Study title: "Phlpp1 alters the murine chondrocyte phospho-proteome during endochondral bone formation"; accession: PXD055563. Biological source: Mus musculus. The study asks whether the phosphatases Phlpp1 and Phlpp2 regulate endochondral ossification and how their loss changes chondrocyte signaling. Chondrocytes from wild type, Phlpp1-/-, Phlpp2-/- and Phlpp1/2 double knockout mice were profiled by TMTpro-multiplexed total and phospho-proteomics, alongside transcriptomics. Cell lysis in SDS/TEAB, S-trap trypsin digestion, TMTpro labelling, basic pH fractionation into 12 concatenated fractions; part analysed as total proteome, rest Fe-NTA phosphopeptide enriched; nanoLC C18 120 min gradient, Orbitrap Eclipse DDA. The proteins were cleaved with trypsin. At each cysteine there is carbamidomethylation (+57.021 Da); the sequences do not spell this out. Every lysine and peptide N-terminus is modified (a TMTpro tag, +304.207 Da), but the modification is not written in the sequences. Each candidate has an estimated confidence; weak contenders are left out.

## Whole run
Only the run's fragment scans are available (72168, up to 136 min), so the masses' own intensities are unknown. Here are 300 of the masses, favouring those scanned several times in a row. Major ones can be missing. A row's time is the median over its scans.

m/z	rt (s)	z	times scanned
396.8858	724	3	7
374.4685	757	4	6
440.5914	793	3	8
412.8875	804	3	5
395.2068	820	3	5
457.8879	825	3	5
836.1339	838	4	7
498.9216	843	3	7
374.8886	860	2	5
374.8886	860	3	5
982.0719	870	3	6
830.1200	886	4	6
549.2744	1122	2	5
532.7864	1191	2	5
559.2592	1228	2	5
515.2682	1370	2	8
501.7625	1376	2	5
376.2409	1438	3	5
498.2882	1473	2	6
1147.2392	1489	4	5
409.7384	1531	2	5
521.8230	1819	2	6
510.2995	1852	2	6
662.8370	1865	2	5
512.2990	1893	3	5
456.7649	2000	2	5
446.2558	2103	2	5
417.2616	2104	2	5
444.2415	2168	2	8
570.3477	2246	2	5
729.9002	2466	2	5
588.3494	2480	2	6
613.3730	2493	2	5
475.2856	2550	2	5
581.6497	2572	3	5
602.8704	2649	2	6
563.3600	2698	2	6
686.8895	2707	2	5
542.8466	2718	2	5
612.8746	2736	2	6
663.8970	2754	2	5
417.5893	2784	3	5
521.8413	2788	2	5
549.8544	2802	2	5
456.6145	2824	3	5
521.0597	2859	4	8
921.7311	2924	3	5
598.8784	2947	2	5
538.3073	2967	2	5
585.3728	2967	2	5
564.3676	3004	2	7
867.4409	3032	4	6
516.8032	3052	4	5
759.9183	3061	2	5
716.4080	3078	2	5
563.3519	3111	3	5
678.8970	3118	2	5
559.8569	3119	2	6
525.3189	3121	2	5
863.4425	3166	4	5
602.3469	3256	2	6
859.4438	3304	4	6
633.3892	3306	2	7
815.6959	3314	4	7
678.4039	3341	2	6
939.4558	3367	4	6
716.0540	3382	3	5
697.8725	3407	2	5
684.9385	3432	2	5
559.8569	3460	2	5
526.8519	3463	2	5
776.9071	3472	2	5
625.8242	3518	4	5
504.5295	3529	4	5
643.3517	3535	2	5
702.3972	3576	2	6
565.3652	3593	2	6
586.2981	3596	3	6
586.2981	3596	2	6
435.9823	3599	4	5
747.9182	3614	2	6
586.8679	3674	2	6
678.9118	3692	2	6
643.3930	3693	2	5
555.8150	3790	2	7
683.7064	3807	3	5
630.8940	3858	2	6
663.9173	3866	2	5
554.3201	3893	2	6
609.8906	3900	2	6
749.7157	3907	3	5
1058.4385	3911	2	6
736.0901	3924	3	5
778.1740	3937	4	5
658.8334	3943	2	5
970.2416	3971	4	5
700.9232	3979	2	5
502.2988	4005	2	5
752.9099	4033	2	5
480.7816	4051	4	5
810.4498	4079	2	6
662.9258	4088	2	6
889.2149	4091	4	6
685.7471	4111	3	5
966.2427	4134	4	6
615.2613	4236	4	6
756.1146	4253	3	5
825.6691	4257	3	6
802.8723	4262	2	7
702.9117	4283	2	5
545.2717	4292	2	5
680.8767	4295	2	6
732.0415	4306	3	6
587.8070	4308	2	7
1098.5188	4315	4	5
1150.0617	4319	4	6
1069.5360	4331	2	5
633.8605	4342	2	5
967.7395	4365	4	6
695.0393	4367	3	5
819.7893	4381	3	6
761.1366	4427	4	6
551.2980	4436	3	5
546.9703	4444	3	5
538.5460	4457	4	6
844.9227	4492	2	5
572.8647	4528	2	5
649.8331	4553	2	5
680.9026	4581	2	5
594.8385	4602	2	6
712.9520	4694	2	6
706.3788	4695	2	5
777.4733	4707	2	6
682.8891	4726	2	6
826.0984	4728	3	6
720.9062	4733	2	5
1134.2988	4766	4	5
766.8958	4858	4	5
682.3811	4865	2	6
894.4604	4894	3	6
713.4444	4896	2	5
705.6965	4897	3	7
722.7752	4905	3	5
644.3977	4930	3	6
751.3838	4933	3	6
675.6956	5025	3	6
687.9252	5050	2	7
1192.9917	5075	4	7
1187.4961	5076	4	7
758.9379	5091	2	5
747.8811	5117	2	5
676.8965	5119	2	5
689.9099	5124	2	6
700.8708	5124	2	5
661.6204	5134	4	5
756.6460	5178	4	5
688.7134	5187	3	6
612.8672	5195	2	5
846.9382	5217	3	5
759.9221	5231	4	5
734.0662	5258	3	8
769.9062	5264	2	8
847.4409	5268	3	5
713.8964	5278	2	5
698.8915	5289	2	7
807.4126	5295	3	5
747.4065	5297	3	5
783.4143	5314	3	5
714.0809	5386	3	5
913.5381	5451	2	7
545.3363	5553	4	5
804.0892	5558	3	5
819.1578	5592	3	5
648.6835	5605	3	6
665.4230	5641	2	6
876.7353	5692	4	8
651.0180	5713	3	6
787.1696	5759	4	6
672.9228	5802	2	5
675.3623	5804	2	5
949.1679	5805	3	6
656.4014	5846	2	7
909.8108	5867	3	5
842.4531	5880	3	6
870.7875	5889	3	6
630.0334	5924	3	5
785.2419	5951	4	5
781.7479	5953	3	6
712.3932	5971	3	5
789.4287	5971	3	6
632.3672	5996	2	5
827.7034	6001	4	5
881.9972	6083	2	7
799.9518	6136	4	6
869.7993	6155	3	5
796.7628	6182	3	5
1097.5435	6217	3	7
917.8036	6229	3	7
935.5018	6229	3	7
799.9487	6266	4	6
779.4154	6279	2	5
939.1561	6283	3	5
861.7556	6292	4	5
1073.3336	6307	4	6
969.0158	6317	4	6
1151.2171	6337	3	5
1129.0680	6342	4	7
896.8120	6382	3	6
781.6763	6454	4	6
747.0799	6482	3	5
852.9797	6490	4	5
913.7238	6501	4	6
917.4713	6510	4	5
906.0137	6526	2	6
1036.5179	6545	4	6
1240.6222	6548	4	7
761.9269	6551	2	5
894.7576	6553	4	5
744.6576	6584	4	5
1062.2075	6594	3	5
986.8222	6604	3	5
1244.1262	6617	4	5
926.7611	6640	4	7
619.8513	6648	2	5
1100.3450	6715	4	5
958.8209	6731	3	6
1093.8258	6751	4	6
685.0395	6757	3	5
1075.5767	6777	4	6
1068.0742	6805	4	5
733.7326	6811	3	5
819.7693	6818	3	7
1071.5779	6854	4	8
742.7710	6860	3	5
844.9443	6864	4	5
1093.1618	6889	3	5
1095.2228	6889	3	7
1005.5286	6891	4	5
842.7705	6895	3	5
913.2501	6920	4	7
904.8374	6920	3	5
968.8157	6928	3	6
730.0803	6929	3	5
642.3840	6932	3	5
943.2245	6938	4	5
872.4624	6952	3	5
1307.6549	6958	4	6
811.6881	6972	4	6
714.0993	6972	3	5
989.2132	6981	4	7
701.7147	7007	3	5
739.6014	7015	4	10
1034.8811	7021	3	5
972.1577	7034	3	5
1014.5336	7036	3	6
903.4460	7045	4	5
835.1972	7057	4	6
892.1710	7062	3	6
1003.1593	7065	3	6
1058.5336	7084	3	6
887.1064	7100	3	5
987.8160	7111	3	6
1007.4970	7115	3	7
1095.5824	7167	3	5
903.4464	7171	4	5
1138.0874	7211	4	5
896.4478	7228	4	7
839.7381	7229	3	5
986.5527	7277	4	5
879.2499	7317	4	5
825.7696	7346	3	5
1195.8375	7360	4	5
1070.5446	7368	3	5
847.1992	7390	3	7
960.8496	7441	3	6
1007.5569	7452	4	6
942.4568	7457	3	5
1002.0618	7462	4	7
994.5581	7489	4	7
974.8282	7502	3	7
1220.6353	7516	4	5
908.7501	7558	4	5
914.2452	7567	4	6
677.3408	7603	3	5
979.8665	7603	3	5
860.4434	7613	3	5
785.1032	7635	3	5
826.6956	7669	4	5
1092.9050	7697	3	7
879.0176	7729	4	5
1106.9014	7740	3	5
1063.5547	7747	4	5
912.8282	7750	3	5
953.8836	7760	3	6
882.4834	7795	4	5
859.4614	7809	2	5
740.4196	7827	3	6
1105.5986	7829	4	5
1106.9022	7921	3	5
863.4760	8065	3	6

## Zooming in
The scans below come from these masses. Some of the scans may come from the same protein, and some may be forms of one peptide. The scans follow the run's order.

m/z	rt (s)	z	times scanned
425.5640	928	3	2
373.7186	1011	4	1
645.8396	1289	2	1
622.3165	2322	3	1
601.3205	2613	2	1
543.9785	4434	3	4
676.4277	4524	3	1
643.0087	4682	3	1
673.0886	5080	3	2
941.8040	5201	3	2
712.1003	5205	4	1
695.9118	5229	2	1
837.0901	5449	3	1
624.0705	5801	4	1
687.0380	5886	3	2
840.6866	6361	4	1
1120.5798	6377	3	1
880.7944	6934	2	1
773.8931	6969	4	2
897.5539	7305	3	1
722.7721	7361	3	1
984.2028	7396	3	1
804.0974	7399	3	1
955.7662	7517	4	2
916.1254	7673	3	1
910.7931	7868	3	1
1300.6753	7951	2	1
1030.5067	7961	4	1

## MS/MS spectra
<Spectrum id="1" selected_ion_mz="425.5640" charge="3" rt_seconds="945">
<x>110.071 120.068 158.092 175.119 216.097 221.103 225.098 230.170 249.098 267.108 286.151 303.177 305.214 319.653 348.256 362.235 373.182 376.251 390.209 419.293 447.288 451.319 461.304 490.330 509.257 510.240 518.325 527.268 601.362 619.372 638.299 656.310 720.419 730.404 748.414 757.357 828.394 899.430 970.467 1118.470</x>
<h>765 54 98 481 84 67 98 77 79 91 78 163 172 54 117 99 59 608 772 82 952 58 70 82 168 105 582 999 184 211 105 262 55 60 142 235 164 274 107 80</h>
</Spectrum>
Leading candidate: AAATEHSQR
Match probability: 99%
Source protein: 26S proteasome non-ATPase regulatory subunit 3 (Psmd3, P14685)
Fragment ions: imm H at 110.071, y1-NH3 at 158.092, y1 at 175.119, SQ internal at 216.097, HS internal at 225.098, EH-H2O internal at 249.098, EH internal at 267.108, y2-NH3 at 286.151, y2 at 303.177, whole tag at 305.214, y5-H2O++ at 319.653, a1 at 348.256, y3-NH3 at 373.182, b1 at 376.251, y3 at 390.209, a2 at 419.293, b2 at 447.288, a3 at 490.330, y4-H2O at 509.257, y4-NH3 at 510.240, b3 at 518.325, y4 at 527.268, b4-H2O at 601.362, b4 at 619.372, y5-H2O at 638.299, y5 at 656.310, a5 at 720.419, b5-H2O at 730.404, b5 at 748.414, y6 at 757.357, y7 at 828.394, y8 at 899.430

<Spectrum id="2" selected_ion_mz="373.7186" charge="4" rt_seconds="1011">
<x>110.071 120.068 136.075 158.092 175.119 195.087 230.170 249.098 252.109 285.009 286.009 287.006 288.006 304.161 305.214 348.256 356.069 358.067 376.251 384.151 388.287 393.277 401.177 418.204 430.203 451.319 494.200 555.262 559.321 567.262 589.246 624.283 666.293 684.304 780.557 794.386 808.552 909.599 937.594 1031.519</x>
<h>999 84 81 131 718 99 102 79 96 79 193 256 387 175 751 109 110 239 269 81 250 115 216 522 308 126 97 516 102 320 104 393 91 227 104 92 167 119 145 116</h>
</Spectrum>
Leading candidate: AKEHNER
Match probability: 99%
Source protein: Peptidyl-prolyl cis-trans isomerase FKBP5 (Fkbp5, Q64378)
Fragment ions: imm H at 110.071, y1-NH3 at 158.092, y1 at 175.119, HN internal at 252.109, y2 at 304.161, whole tag at 305.214, a1 at 348.256, b1 at 376.251, y3-NH3 at 401.177, y3 at 418.204, y4 at 555.262, y5-H2O at 666.293, y5 at 684.304, a2 at 780.557, b2 at 808.552, a3 at 909.599, b3 at 937.594

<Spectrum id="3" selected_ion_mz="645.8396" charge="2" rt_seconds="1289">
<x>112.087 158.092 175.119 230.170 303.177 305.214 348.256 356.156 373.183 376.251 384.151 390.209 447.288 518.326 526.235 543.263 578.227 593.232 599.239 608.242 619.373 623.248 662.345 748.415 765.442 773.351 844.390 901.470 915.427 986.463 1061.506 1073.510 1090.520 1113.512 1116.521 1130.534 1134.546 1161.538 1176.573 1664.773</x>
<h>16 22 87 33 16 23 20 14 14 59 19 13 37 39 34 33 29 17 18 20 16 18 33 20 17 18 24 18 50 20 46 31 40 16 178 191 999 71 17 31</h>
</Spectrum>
Relative to scan 1, this peptide measures about 15.99 Da heavier. Shared peaks include scan 1's b1, b2, b3, b4, b5, y1, y2 and y3. Moved by the same mass: scan 1's y4 to 543.263, y6 to 773.351, y7 to 844.390, y8 to 915.427.
Leading candidate: AAATEH[Oxidation]SQR
Match probability: 90%
Source protein: 26S proteasome non-ATPase regulatory subunit 3 (Psmd3, P14685)
Fragment ions: imm R-NH3 at 112.087, y1-NH3 at 158.092, y1 at 175.119, y2 at 303.177, whole tag at 305.214, a1 at 348.256, y3-NH3 at 373.183, b1 at 376.251, TEH[Oxidation] internal at 384.151, y3 at 390.209, b2 at 447.288, b3 at 518.326, y4-NH3 at 526.235, y4 at 543.263, b4 at 619.373, b5 at 748.415, y6 at 773.351, y7 at 844.390, b6 at 901.470, y8 at 915.427

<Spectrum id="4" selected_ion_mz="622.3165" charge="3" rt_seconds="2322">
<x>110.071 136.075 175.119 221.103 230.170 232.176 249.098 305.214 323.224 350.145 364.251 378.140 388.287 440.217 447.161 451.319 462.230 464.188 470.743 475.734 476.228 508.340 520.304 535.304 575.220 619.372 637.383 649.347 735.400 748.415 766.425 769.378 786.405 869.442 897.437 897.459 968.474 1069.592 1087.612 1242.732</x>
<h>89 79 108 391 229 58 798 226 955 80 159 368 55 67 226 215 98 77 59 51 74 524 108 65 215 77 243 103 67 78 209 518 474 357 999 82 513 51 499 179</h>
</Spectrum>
Leading candidate: QHESQ[Ammonia-loss]AMEEGK
Match probability: 50%
Lower-ranked matches: Q[Ammonia-loss]HESQAMEEGK (prob. 20%)
The doubt is over which residue is modified.
Source protein: Peptidyl-prolyl cis-trans isomerase FKBP5 (Fkbp5, Q64378), if the peptide is right
Fragment ions, assuming the first: imm H at 110.071, whole tag at 305.214, b5-H2O++ at 440.217, y1 at 451.319, b6-H2O++ at 475.734, b6-NH3++ at 476.228, y2 at 508.340, y3-H2O at 619.372, y3 at 637.383, y4-H2O at 748.415, y4 at 766.425, b4-NH3 at 769.378, b4 at 786.405, a5 at 869.442, b5 at 897.437, y5 at 897.459, b6 at 968.474

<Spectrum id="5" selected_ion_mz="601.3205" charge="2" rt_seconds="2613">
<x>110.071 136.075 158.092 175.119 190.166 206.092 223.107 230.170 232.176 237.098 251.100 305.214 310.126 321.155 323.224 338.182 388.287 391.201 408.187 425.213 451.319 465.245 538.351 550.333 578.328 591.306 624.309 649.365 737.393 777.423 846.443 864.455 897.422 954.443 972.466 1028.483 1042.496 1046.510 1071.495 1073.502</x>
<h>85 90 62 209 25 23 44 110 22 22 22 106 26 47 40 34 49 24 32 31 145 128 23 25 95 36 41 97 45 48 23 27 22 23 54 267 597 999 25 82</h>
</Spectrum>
Leading candidate: CIAQSYR
Match probability: 99%
Source protein: Asparagine--tRNA ligase, cytoplasmic (Nars1, Q8BP47)
Fragment ions: imm Y at 136.075, y1-NH3 at 158.092, y1 at 175.119, whole tag at 305.214, y2-NH3 at 321.155, y2 at 338.182, y3-NH3 at 408.187, y3 at 425.213, b1 at 465.245, a2 at 550.333, b2 at 578.328, y5 at 624.309, b3 at 649.365, y6 at 737.393, b4 at 777.423, b5-H2O at 846.443, b5 at 864.455

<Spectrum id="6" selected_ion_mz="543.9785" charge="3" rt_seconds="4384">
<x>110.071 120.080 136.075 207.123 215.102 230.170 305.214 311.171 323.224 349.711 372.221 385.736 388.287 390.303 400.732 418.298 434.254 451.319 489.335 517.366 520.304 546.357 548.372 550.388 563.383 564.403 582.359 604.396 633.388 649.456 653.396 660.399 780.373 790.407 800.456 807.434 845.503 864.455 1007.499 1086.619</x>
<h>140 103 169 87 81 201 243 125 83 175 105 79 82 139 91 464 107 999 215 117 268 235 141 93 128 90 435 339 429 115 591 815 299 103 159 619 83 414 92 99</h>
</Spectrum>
Leading candidate: IAGNM[Oxidation]GLAMK
Match probability: 90%
Source protein: Sterol carrier protein 2 (Scp2, P32020)
Fragment ions: whole tag at 305.214, a1 at 390.303, b1 at 418.298, y1 at 451.319, b2 at 489.335, b3 at 546.357, y2 at 582.359, y3 at 653.396, b4 at 660.399, b5-NH3 at 790.407, b6-CH4SO at 800.456, b5 at 807.434, b6 at 864.455

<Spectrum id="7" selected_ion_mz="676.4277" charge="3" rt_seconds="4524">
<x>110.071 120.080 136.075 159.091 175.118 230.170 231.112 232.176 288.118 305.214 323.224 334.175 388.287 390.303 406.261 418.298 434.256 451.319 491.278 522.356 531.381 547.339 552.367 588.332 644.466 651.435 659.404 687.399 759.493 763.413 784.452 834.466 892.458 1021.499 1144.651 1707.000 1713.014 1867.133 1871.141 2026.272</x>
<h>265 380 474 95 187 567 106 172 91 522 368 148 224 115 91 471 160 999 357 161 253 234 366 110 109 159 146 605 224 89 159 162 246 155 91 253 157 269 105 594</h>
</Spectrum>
Leading candidate: LLLDQEQKK
Match probability: 99%
Source protein: DnaJ homolog subfamily C member 8 (Dnajc8, Q6NZB0)
Fragment ions: whole tag at 305.214, a1 at 390.303, b1 at 418.298, y1 at 451.319, b2 at 531.381, b3 at 644.466, b4 at 759.493, b7 at 1144.651

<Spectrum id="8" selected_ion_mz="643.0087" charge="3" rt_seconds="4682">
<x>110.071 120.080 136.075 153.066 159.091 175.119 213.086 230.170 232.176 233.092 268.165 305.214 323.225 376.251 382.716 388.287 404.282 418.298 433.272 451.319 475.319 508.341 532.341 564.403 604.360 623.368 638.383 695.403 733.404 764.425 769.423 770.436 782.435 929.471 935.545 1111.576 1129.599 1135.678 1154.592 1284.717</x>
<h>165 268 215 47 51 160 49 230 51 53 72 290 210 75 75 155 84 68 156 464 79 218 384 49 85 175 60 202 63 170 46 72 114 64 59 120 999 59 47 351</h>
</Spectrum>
Leading candidate: GAVYSM[Oxidation]VEFN[Deamidated]GK
Match probability: 99%
Source protein: DNA damage-binding protein 1 (Ddb1, Q3U1J4)
Fragment ions: imm F at 120.080, imm Y at 136.075, whole tag at 305.214, b2 at 433.272, y1 at 451.319, y2 at 508.341, b3 at 532.341, y3 at 623.368, b4 at 695.403, b5-H2O at 764.425, y4 at 770.436, b5 at 782.435, b6 at 929.471

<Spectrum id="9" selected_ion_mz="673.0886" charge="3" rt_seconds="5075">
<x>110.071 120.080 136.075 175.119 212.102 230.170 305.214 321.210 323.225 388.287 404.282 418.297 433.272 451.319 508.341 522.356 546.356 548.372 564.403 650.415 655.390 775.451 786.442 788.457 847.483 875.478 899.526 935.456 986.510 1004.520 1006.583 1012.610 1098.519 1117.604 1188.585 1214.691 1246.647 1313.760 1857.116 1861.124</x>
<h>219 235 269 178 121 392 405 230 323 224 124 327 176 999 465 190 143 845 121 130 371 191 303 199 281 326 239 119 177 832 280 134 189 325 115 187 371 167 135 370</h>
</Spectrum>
Leading candidate: LLEDYKVPK
Match probability: 99%
Source protein: Bifunctional arginine demethylase and lysyl-hydroxylase JMJD6 (Jmjd6, Q9ERI5)
Fragment ions: imm Y at 136.075, whole tag at 305.214, b1 at 418.297, y1 at 451.319, y2 at 548.372, b4 at 775.451

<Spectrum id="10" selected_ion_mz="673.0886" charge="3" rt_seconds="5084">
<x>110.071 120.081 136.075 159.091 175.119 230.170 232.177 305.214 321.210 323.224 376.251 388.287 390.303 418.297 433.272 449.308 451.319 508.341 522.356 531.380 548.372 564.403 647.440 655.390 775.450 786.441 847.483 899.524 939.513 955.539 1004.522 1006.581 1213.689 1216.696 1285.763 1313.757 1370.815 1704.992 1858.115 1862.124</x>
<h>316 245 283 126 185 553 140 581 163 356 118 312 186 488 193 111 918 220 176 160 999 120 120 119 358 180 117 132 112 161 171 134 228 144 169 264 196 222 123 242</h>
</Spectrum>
Same precursor as scan 9 and at about the same time. The peaks in common include scan 9's b1, b4, y1 and y2.
Leading candidate: LLEDYKVPK
Match probability: 99%
Source protein: Bifunctional arginine demethylase and lysyl-hydroxylase JMJD6 (Jmjd6, Q9ERI5)
Fragment ions: imm Y at 136.075, whole tag at 305.214, a1 at 390.303, b1 at 418.297, y1 at 451.319, b2 at 531.380, y2 at 548.372, y3 at 647.440, b4 at 775.450, b6 at 1370.815

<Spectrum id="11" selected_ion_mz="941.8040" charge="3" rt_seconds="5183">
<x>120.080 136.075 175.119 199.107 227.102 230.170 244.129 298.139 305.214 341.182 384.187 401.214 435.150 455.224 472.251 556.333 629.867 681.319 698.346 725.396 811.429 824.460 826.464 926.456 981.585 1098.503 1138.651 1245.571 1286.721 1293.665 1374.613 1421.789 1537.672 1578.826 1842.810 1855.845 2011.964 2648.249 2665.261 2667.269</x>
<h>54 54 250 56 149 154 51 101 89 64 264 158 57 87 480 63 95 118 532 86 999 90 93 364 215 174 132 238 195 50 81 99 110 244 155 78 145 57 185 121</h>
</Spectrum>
Leading candidate: KEDGTFYEFGDDIPEAPER
Match probability: 99%
Source protein: Asparagine--tRNA ligase, cytoplasmic (Nars1, Q8BP47)
Fragment ions: imm F at 120.080, imm Y at 136.075, y1 at 175.119, PE-CO internal at 199.107, PE internal at 227.102, PEA internal at 298.139, whole tag at 305.214, y3-NH3 at 384.187, y3 at 401.214, FGDD internal at 435.150, y4-NH3 at 455.224, y4 at 472.251, y6-NH3 at 681.319, y6 at 698.346, b7++ at 725.396, y7 at 811.429, y8 at 926.456, b3 at 981.585, y10 at 1098.503, y11 at 1245.571, b6 at 1286.721, y12 at 1374.613, y13 at 1537.672, b8 at 1578.826, y16 at 1842.810

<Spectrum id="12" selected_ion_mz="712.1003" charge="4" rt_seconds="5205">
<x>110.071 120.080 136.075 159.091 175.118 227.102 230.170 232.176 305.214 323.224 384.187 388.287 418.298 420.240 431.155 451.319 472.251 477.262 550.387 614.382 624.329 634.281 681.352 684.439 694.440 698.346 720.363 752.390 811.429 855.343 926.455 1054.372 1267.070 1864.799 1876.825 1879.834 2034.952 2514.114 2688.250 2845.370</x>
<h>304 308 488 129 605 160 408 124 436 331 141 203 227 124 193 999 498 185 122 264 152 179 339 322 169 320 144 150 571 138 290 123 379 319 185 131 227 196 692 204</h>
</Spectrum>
Leading candidate: KEDGTFYEFGDDIPEAPER and a sodium ion in place of a proton (+21.982 Da), position not fixed by the fragments
Match probability: 40%
Source protein: Asparagine--tRNA ligase, cytoplasmic (Nars1, Q8BP47), if the peptide is right
Fragment ions: imm F at 120.080, imm Y at 136.075, y1 at 175.118, whole tag at 305.214, y3-NH3 at 384.187, y4 at 472.251, y6 at 698.346, y7 at 811.429, y8 at 926.455, y16 at 1864.799, b12 at 2034.952, precursor at 2845.370

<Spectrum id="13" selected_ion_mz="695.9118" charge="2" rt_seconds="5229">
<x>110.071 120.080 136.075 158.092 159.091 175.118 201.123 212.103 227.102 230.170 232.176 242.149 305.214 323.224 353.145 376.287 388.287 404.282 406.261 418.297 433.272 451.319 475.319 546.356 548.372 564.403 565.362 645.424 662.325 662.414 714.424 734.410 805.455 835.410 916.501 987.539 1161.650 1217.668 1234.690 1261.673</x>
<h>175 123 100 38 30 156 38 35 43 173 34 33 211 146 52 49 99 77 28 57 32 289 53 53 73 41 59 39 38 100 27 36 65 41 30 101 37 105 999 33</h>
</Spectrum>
Leading candidate: VAAMGALQGLR
Match probability: 99%
Source protein: Unconventional myosin-Ig (Myo1g, Q5SUA5)
Fragment ions: y1-NH3 at 158.092, y1 at 175.118, whole tag at 305.214, a1 at 376.287, b1 at 404.282, b2 at 475.319, b3 at 546.356, y7 at 714.424, b5 at 734.410, b6 at 805.455, y9 at 916.501, y10 at 987.539

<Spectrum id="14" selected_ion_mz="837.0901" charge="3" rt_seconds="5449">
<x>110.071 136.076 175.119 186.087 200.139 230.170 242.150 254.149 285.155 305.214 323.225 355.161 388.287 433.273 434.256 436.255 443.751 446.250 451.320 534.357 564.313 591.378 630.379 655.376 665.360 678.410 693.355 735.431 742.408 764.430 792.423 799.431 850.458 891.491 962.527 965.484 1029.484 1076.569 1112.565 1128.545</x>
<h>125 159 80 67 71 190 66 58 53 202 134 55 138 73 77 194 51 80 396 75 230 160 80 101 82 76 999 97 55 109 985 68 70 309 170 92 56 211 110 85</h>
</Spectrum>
Leading candidate: MQEVVANLQYDDGSGM[Oxidation]K
Match probability: 99%
Source protein: DNA damage-binding protein 1 (Ddb1, Q3U1J4)
Fragment ions: imm Y at 136.076, AN internal at 186.087, LQ internal at 242.150, VAN internal at 285.155, whole tag at 305.214, b1 at 436.255, y1 at 451.320, y2-CH4SO at 534.357, b2 at 564.313, y3-CH4SO at 591.378, y3 at 655.376, a3 at 665.360, y4-CH4SO at 678.410, b3 at 693.355, y5-CH4SO at 735.431, y4 at 742.408, a4 at 764.430, b4 at 792.423, y5 at 799.431, y6-CH4SO at 850.458, b5 at 891.491, b6 at 962.527, y7-CH4SO at 965.484, y7 at 1029.484, b7 at 1076.569, y8-CH4SO at 1128.545

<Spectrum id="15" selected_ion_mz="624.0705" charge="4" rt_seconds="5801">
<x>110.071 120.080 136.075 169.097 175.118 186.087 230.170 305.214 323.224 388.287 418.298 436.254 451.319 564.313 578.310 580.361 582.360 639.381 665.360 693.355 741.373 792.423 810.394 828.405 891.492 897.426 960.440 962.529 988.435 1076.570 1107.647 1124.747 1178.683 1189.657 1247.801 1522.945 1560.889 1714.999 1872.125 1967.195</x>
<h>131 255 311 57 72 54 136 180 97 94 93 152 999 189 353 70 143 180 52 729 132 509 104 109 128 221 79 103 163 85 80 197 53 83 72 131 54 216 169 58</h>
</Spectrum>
Against scan 14, this peptide measures about 16.00 Da lighter. Recurring here: that scan's b1, b2, b3, b4, b5, b6, b7 and y1. Moved by the same mass: scan 14's y3 to 639.381.
Leading candidate: MQEVVANLQYDDGSGMK
Match probability: 99%
Source protein: DNA damage-binding protein 1 (Ddb1, Q3U1J4)
Fragment ions: imm Y at 136.075, AN internal at 186.087, whole tag at 305.214, b1 at 436.254, y1 at 451.319, b2 at 564.313, y2 at 582.360, y3 at 639.381, a3 at 665.360, b3 at 693.355, b4 at 792.423, b5 at 891.492, b6 at 962.529, b7 at 1076.570, b8 at 1189.657

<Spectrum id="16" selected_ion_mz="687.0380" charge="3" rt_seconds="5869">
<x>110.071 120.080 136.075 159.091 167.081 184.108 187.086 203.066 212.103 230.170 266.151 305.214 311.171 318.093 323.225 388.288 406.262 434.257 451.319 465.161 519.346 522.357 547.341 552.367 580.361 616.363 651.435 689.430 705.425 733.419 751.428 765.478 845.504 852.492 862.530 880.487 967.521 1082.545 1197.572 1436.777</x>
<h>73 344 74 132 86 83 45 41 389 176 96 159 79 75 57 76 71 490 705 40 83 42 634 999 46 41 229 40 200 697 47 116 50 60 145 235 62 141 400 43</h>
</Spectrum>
Leading candidate: ELWFSDDPNVTK
Match probability: 99%
Source protein: Apoptosis-inducing factor 1, mitochondrial (Aifm1, Q9Z0X1)
Fragment ions: imm F at 120.080, imm W at 159.091, PN-CO internal at 184.108, SD internal at 203.066, PN internal at 212.103, whole tag at 305.214, PNV internal at 311.171, SDD internal at 318.093, a1 at 406.262, b1 at 434.257, y1 at 451.319, FSDD internal at 465.161, a2 at 519.346, b2 at 547.341, y2 at 552.367, y3 at 651.435, a3 at 705.425, b3 at 733.419, y4 at 765.478, y5-NH3 at 845.504, a4 at 852.492, y5 at 862.530, b4 at 880.487, b5 at 967.521, b6 at 1082.545, b7 at 1197.572

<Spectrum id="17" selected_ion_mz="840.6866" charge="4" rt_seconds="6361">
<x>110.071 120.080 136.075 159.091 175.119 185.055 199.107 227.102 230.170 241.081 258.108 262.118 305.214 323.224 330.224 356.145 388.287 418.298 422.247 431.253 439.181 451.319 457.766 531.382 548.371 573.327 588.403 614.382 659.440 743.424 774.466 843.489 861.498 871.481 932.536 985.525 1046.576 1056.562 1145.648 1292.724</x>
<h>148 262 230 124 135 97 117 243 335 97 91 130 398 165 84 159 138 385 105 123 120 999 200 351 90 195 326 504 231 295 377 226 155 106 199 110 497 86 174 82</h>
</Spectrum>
Leading candidate: LLGADSANVFNIQEPEETAANQEYK
Match probability: 99%
Source protein: Isoform 3 of Palladin (Palld, Q9ET54-3) (or a close relative)
Fragment ions: imm F at 120.080, imm Y at 136.075, EP-CO internal at 199.107, EP internal at 227.102, QE internal at 258.108, FN internal at 262.118, whole tag at 305.214, EPE internal at 356.145, b1 at 418.298, y1 at 451.319, b2 at 531.382, b3 at 588.403, y2 at 614.382, b4 at 659.440, y3 at 743.424, b5 at 774.466, b6-H2O at 843.489, b6 at 861.498, y4 at 871.481, b7 at 932.536, y5 at 985.525, b8 at 1046.576, y6 at 1056.562, b9 at 1145.648, b10 at 1292.724

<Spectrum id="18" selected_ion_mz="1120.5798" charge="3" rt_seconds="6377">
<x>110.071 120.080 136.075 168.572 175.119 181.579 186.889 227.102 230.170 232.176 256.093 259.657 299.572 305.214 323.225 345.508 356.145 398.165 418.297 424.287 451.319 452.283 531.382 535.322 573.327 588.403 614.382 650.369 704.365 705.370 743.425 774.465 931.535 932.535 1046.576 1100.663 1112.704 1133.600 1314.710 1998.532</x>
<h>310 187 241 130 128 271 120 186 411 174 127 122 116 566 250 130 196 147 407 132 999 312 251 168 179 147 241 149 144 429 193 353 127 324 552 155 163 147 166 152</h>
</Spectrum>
The same neutral mass as scan 17, at another charge and at about the same time. Shared peaks include scan 17's b2, b3, b5, b7, b8, y1, y2 and y3.
Leading candidate: LLGADSANVFNIQEPEETAANQEYK
Match probability: 90%
Source protein: Isoform 3 of Palladin (Palld, Q9ET54-3) (or a close relative)
Fragment ions: imm F at 120.080, imm Y at 136.075, EP internal at 227.102, whole tag at 305.214, EPE internal at 356.145, b1 at 418.297, y1 at 451.319, b2 at 531.382, b3 at 588.403, y2 at 614.382, y3 at 743.425, b5 at 774.465, b7 at 932.535, b8 at 1046.576

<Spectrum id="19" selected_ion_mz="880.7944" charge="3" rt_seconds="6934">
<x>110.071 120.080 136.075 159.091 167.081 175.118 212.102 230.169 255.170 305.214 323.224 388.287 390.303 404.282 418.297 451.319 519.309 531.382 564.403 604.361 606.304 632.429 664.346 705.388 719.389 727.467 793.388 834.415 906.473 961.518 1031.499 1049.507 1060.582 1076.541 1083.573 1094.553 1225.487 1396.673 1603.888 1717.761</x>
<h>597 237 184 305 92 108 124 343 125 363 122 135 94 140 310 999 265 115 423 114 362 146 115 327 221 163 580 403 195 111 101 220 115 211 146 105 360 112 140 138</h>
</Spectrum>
Leading candidate: GEDLDSQVGVIDFSM[Oxidation]YLK
Match probability: 90%
Source protein: Isoform 2 of Protein RUFY3 (Rufy3, Q9D394-2) (or a close relative)
Fragment ions: imm F at 120.080, imm Y at 136.075, whole tag at 305.214, y1 at 451.319, y2 at 564.403, b3 at 606.304, b4 at 719.389, y3 at 727.467, b5 at 834.415, b7-H2O at 1031.499, b7 at 1049.507

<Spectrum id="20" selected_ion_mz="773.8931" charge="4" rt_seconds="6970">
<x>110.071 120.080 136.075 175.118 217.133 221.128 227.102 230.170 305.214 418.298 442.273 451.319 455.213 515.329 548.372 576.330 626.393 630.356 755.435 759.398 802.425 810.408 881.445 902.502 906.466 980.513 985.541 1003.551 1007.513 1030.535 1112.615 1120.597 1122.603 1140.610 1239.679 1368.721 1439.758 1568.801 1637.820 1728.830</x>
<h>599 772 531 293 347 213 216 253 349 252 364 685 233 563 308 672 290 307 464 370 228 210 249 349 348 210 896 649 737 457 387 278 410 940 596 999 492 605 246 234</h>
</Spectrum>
Leading candidate: HLAEFTHVEAECPFLTFEDLLNR
Match probability: 99%
Source protein: Asparagine--tRNA ligase, cytoplasmic (Nars1, Q8BP47)
Fragment ions: imm H at 110.071, imm F at 120.080, y1 at 175.118, whole tag at 305.214, b1 at 442.273, y4 at 515.329, b3 at 626.393, y5 at 630.356, b4 at 755.435, y6 at 759.398, b5 at 902.502, y7 at 906.466, b6-H2O at 985.541, b6 at 1003.551, y8 at 1007.513, a7 at 1112.615, y9 at 1120.597, b7-H2O at 1122.603, b7 at 1140.610, b8 at 1239.679, b9 at 1368.721, b10 at 1439.758, b11 at 1568.801, b12 at 1728.830

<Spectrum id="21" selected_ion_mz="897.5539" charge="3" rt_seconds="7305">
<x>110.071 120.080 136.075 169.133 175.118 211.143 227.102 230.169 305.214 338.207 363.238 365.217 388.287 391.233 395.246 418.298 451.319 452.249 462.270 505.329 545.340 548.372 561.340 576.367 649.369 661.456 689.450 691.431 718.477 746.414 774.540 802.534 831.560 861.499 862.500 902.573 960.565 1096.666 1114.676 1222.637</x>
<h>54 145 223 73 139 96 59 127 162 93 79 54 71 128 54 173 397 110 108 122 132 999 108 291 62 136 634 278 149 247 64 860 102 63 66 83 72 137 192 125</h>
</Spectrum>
Leading candidate: LSALLPSQPPPVAVNALGLPK
Match probability: 99%
Source protein: Isoform 3 of Palladin (Palld, Q9ET54-3) (or a close relative)
Fragment ions: LP internal at 211.143, whole tag at 305.214, PPVA internal at 365.217, PPPV internal at 391.233, b1 at 418.298, y1 at 451.319, PPPVA internal at 462.270, b2 at 505.329, y2 at 548.372, PPPVAV internal at 561.340, b3 at 576.367, y3 at 661.456, b4 at 689.450, y4 at 718.477, a5 at 774.540, b5 at 802.534, y5 at 831.560, b8-H2O at 1096.666, b8 at 1114.676

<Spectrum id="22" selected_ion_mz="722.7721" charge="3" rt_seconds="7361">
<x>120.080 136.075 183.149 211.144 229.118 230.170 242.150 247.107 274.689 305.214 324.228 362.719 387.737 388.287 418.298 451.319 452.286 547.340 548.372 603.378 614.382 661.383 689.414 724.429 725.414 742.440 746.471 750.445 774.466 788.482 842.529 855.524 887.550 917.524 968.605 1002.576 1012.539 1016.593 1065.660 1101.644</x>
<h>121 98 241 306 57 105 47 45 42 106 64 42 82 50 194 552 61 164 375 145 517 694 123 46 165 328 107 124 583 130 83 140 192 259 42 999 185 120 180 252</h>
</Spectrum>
Leading candidate: LENLIDVPLIQYK
Match probability: 99%
Source protein: Transcription elongation factor, mitochondrial (Tefm, Q5SSK3)
Fragment ions: imm Y at 136.075, PL-CO internal at 183.149, PL internal at 211.144, ID internal at 229.118, IQ internal at 242.150, whole tag at 305.214, PLI internal at 324.228, b1 at 418.298, y1 at 451.319, PLIQ internal at 452.286, b2 at 547.340, y2 at 614.382, b3 at 661.383, y3-H2O at 724.429, y3-NH3 at 725.414, y3 at 742.440, a4 at 746.471, b4 at 774.466, y4 at 855.524, b5 at 887.550, y5 at 968.605, b6 at 1002.576, y6 at 1065.660, b7 at 1101.644
Probable second peptide in the scan: VGEVVEVIFVGANPK (3+), giving y2 at 548.372, b4 at 689.414, b5 at 788.482, b6 at 917.524, b7 at 1016.593

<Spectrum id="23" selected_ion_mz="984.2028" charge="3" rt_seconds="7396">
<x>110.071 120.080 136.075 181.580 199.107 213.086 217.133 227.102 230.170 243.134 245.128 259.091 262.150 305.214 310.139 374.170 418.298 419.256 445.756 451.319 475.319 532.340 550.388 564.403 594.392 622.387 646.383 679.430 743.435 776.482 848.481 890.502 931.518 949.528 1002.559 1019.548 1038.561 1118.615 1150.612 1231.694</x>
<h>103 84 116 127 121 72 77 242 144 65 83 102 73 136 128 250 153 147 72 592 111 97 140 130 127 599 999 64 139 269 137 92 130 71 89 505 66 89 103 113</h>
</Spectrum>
Leading candidate: NLNPFEVLQIDPEVTDEEIK
Match probability: 99%
Source protein: DnaJ homolog subfamily C member 8 (Dnajc8, Q6NZB0)
Fragment ions: imm F at 120.080, PE-CO internal at 199.107, DP internal at 213.086, PF-CO internal at 217.133, PE internal at 227.102, EI internal at 243.134, PF internal at 245.128, EE internal at 259.091, whole tag at 305.214, PFE internal at 374.170, b1 at 419.256, y1 at 451.319, b2 at 532.340, y2 at 564.403, b3 at 646.383, b4 at 743.435, b5 at 890.502, b6 at 1019.548, y6 at 1038.561, b7 at 1118.615, b8 at 1231.694

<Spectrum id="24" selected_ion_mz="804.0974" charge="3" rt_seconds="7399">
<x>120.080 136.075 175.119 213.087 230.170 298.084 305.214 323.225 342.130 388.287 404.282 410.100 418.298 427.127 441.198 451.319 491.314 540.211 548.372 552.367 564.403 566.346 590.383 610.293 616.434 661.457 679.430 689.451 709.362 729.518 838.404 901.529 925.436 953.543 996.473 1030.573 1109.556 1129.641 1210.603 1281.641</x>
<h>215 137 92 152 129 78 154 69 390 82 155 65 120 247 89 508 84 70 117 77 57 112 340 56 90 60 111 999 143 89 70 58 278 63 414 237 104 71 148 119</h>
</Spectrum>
Leading candidate: VSVVPDEVATIASEVNSFSR
Match probability: 99%
Source protein: FAD synthase (Flad1, Q8R123)
Fragment ions: imm F at 120.080, y1 at 175.119, PD internal at 213.087, whole tag at 305.214, PDE internal at 342.130, b1 at 404.282, VPDE internal at 441.198, b2 at 491.314, b3 at 590.383, y5 at 610.293, a4 at 661.457, b4 at 689.451, y6 at 709.362, y7 at 838.404, b6 at 901.529, y8 at 925.436, y9 at 996.473, b7 at 1030.573, y10 at 1109.556, b8 at 1129.641, y11 at 1210.603, y12 at 1281.641

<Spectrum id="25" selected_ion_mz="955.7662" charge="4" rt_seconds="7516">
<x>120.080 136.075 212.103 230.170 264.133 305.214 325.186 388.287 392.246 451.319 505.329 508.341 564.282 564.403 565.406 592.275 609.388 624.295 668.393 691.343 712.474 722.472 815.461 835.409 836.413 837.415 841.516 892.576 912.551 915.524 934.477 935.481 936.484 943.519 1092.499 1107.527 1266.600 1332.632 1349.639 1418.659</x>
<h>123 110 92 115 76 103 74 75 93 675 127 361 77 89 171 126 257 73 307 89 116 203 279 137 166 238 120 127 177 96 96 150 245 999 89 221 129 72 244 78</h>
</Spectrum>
Leading candidate: SIYFQPPSFYVSAQDLPNIENGGVAVLTGK
Match probability: 90%
Source protein: Apoptosis-inducing factor 1, mitochondrial (Aifm1, Q9Z0X1)
Fragment ions: imm F at 120.080, imm Y at 136.075, PN internal at 212.103, whole tag at 305.214, LPN internal at 325.186, b1 at 392.246, y1 at 451.319, b2 at 505.329, y2 at 508.341, PPSFY internal at 592.275, y3 at 609.388, b3 at 668.393, PPSFYV internal at 691.343, y4 at 722.472, b4 at 815.461, y6 at 892.576, a5 at 915.524, b5 at 943.519

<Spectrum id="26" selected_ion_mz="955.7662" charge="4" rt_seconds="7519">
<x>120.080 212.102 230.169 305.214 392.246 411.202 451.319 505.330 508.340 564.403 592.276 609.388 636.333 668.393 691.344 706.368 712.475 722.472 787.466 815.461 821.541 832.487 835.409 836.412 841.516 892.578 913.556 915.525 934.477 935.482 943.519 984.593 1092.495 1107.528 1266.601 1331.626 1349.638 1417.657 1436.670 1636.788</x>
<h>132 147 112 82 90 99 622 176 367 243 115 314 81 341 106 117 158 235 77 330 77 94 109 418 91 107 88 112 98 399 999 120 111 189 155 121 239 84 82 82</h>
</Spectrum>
The same precursor as scan 25 and at about the same time. Recurring here: that scan's b3, b4, b5, y1, y2, y3, y4 and y6.
Leading candidate: SIYFQPPSFYVSAQDLPNIENGGVAVLTGK
Match probability: 90%
Source protein: Apoptosis-inducing factor 1, mitochondrial (Aifm1, Q9Z0X1)
Fragment ions: imm F at 120.080, PN internal at 212.102, whole tag at 305.214, b1 at 392.246, y1 at 451.319, b2 at 505.330, y2 at 508.340, PPSFY internal at 592.276, y3 at 609.388, b3 at 668.393, PPSFYV internal at 691.344, y4 at 722.472, a4 at 787.466, b4 at 815.461, y5 at 821.541, y6 at 892.578, a5 at 915.525, b5 at 943.519

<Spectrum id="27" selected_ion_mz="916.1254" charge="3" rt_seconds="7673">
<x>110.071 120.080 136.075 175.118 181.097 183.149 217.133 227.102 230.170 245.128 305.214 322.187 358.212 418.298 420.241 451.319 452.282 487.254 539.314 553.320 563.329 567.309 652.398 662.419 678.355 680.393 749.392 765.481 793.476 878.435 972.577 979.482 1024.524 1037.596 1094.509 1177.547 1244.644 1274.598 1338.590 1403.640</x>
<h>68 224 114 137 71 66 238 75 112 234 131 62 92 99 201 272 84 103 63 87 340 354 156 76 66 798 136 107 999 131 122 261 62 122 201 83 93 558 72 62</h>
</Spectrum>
Leading candidate: DFLLPFLEEPM[Oxidation]DTEADLQFR
Match probability: 75%
Lower-ranked matches: DFLLPFLEEP[Oxidation]MDTEADLQFR (prob. 25%)
The doubt is over which residue is modified.
Source protein: 26S proteasome non-ATPase regulatory subunit 3 (Psmd3, P14685)
Fragment ions, assuming the first: imm F at 120.080, y1 at 175.118, PF-CO internal at 217.133, EP internal at 227.102, PF internal at 245.128, whole tag at 305.214, y2 at 322.187, LPF internal at 358.212, b1 at 420.241, PFLE internal at 487.254, a2 at 539.314, y4 at 563.329, b2 at 567.309, a3 at 652.398, y5 at 678.355, b3 at 680.393, y6 at 749.392, a4 at 765.481, b4 at 793.476, y7 at 878.435, y8 at 979.482, b6 at 1037.596, y9 at 1094.509, y10-CH4SO at 1177.547, y11-CH4SO at 1274.598, y11 at 1338.590, y12-CH4SO at 1403.640

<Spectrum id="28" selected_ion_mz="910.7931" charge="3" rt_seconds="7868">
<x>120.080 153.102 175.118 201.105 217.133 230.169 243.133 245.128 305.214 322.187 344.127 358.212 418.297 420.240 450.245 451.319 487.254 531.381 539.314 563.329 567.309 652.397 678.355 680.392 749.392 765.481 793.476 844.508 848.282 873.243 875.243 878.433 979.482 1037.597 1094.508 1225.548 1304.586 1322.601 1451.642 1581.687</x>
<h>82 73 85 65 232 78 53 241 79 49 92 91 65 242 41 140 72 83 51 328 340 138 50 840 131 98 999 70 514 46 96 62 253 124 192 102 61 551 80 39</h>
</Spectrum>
Leading candidate: DFLLPFLEEPMDTEADLQFR
Match probability: 99%
Source protein: 26S proteasome non-ATPase regulatory subunit 3 (Psmd3, P14685)
Fragment ions: imm F at 120.080, y1 at 175.118, PF-CO internal at 217.133, LE internal at 243.133, PF internal at 245.128, whole tag at 305.214, y2 at 322.187, PMD internal at 344.127, LPF internal at 358.212, b1 at 420.240, y3 at 450.245, PFLE internal at 487.254, a2 at 539.314, y4 at 563.329, b2 at 567.309, a3 at 652.397, y5 at 678.355, b3 at 680.392, y6 at 749.392, a4 at 765.481, b4 at 793.476, y7 at 878.433, y8 at 979.482, b6 at 1037.597, y9 at 1094.508, y10 at 1225.548, y11-H2O at 1304.586, y11 at 1322.601, y12 at 1451.642

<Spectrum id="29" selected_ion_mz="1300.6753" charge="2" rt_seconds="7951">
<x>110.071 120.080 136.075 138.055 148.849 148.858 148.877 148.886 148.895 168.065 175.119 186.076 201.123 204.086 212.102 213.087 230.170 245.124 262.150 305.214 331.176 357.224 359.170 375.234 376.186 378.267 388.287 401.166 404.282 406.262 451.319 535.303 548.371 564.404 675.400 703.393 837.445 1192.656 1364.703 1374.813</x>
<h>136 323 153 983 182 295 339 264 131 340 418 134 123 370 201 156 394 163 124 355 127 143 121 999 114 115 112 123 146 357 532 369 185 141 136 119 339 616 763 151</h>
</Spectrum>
Leading candidate: TEPATGFIDGDLIESFLDISR
Match probability: 90%
Source protein: DNA damage-binding protein 1 (Ddb1, Q3U1J4)
Fragment ions: imm F at 120.080, y1 at 175.119, IS internal at 201.123, y2-NH3 at 245.124, y2 at 262.150, whole tag at 305.214, y3-H2O at 357.224, y3 at 375.234, FID internal at 376.186, a1 at 378.267, IDGD internal at 401.166, b1 at 406.262, b2 at 535.303, a4 at 675.400, b4 at 703.393, y7 at 837.445, y10 at 1192.656, y12 at 1364.703

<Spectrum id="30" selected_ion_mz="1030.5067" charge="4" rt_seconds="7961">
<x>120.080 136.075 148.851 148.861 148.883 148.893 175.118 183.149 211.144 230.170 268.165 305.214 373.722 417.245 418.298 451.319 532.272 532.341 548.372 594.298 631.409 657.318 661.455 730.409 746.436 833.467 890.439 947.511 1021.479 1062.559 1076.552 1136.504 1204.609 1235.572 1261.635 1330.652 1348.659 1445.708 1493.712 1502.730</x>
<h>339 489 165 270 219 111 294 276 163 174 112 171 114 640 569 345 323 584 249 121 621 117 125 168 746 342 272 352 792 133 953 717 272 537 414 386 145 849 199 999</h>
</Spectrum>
Leading candidate: LNVDSNEQGSYVVAMETFTNLGPIVDMCVVDLER
Match probability: 99%
Source protein: DNA damage-binding protein 1 (Ddb1, Q3U1J4)
Fragment ions: imm F at 120.080, imm Y at 136.075, y1 at 175.118, PI-CO internal at 183.149, PI internal at 211.144, LGP internal at 268.165, whole tag at 305.214, y3 at 417.245, b1 at 418.298, y4 at 532.272, b2 at 532.341, b3 at 631.409, y6 at 730.409, b4 at 746.436, b5 at 833.467, y7 at 890.439, b6 at 947.511, y8 at 1021.479, b7 at 1076.552, y9 at 1136.504, b8 at 1204.609, y10 at 1235.572, b9 at 1261.635, b10-H2O at 1330.652, b10 at 1348.659, y12 at 1445.708, b11-H2O at 1493.712, y13 at 1502.730

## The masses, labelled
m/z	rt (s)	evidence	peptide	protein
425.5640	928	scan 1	AAATEHSQR	Psmd3
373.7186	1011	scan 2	AKEHNER	Fkbp5
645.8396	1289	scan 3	AAATEH[Oxidation]SQR	Psmd3
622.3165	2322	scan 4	QHESQ[Ammonia-loss]AMEEGK (uncertain)	Fkbp5, if the peptide is right
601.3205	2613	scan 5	CIAQSYR	Nars1
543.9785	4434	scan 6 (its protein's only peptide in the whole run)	IAGNM[Oxidation]GLAMK	Scp2 (rests on one peptide)
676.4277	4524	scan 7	LLLDQEQKK	Dnajc8
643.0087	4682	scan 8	GAVYSM[Oxidation]VEFN[Deamidated]GK	Ddb1
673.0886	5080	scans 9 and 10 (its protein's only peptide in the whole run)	LLEDYKVPK	Jmjd6 (rests on one peptide)
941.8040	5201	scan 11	KEDGTFYEFGDDIPEAPER	Nars1
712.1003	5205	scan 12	KEDGTFYEFGDDIPEAPER plus a sodium ion in place of a proton (+21.982 Da), site not determined (only a guess)	Nars1, if the peptide is right
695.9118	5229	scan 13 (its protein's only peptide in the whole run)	VAAMGALQGLR	Myo1g (rests on one peptide)
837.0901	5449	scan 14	MQEVVANLQYDDGSGM[Oxidation]K	Ddb1
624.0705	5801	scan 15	MQEVVANLQYDDGSGMK	Ddb1
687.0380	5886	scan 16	ELWFSDDPNVTK	Aifm1
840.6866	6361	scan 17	LLGADSANVFNIQEPEETAANQEYK	Palld (or a close relative)
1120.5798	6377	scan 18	LLGADSANVFNIQEPEETAANQEYK	Palld (or a close relative)
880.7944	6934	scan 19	GEDLDSQVGVIDFSM[Oxidation]YLK	Rufy3 (or a close relative)
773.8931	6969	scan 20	HLAEFTHVEAECPFLTFEDLLNR	Nars1
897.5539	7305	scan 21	LSALLPSQPPPVAVNALGLPK	Palld (or a close relative)
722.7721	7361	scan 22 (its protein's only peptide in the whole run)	LENLIDVPLIQYK	Tefm (rests on one peptide)
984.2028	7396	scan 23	NLNPFEVLQIDPEVTDEEIK	Dnajc8
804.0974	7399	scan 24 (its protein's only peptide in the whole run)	VSVVPDEVATIASEVNSFSR	Flad1 (rests on one peptide)
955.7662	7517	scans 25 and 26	SIYFQPPSFYVSAQDLPNIENGGVAVLTGK	Aifm1
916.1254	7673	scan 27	DFLLPFLEEPM[Oxidation]DTEADLQFR (site uncertain)	Psmd3
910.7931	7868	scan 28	DFLLPFLEEPMDTEADLQFR	Psmd3
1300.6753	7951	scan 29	TEPATGFIDGDLIESFLDISR	Ddb1
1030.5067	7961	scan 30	LNVDSNEQGSYVVAMETFTNLGPIVDMCVVDLER	Ddb1

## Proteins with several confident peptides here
- Scans 1, 3, 27 and 28: 2 peptides of 26S proteasome non-ATPase regulatory subunit 3 (Psmd3, P14685). These scans cover residues 53-61 and 125-144 of its 530 residues.
- Scans 5, 11 and 20: 3 peptides of Asparagine--tRNA ligase, cytoplasmic (Nars1, Q8BP47). These scans cover residues 327-333, 342-364 and 418-436 of its 559 residues. Scan 12 may belong here too.
- Scans 7 and 23: 2 peptides of DnaJ homolog subfamily C member 8 (Dnajc8, Q6NZB0). These scans cover residues 55-74 and 109-117 of its 253 residues.
- Scans 8, 14, 15, 29 and 30: 4 peptides of DNA damage-binding protein 1 (Ddb1, Q3U1J4). These scans cover residues 336-369, 868-879, 1082-1102 and 1105-1121 of its 1140 residues.
- Scans 16, 25 and 26: 2 peptides of Apoptosis-inducing factor 1, mitochondrial (Aifm1, Q9Z0X1). These scans cover residues 177-188 and 201-230 of its 612 residues.
- Scans 17, 18 and 21: 2 peptides of Isoform 3 of Palladin (Palld, Q9ET54-3). These scans cover residues 134-154 and 216-240 of its 663 residues. Each could also come from a close relative.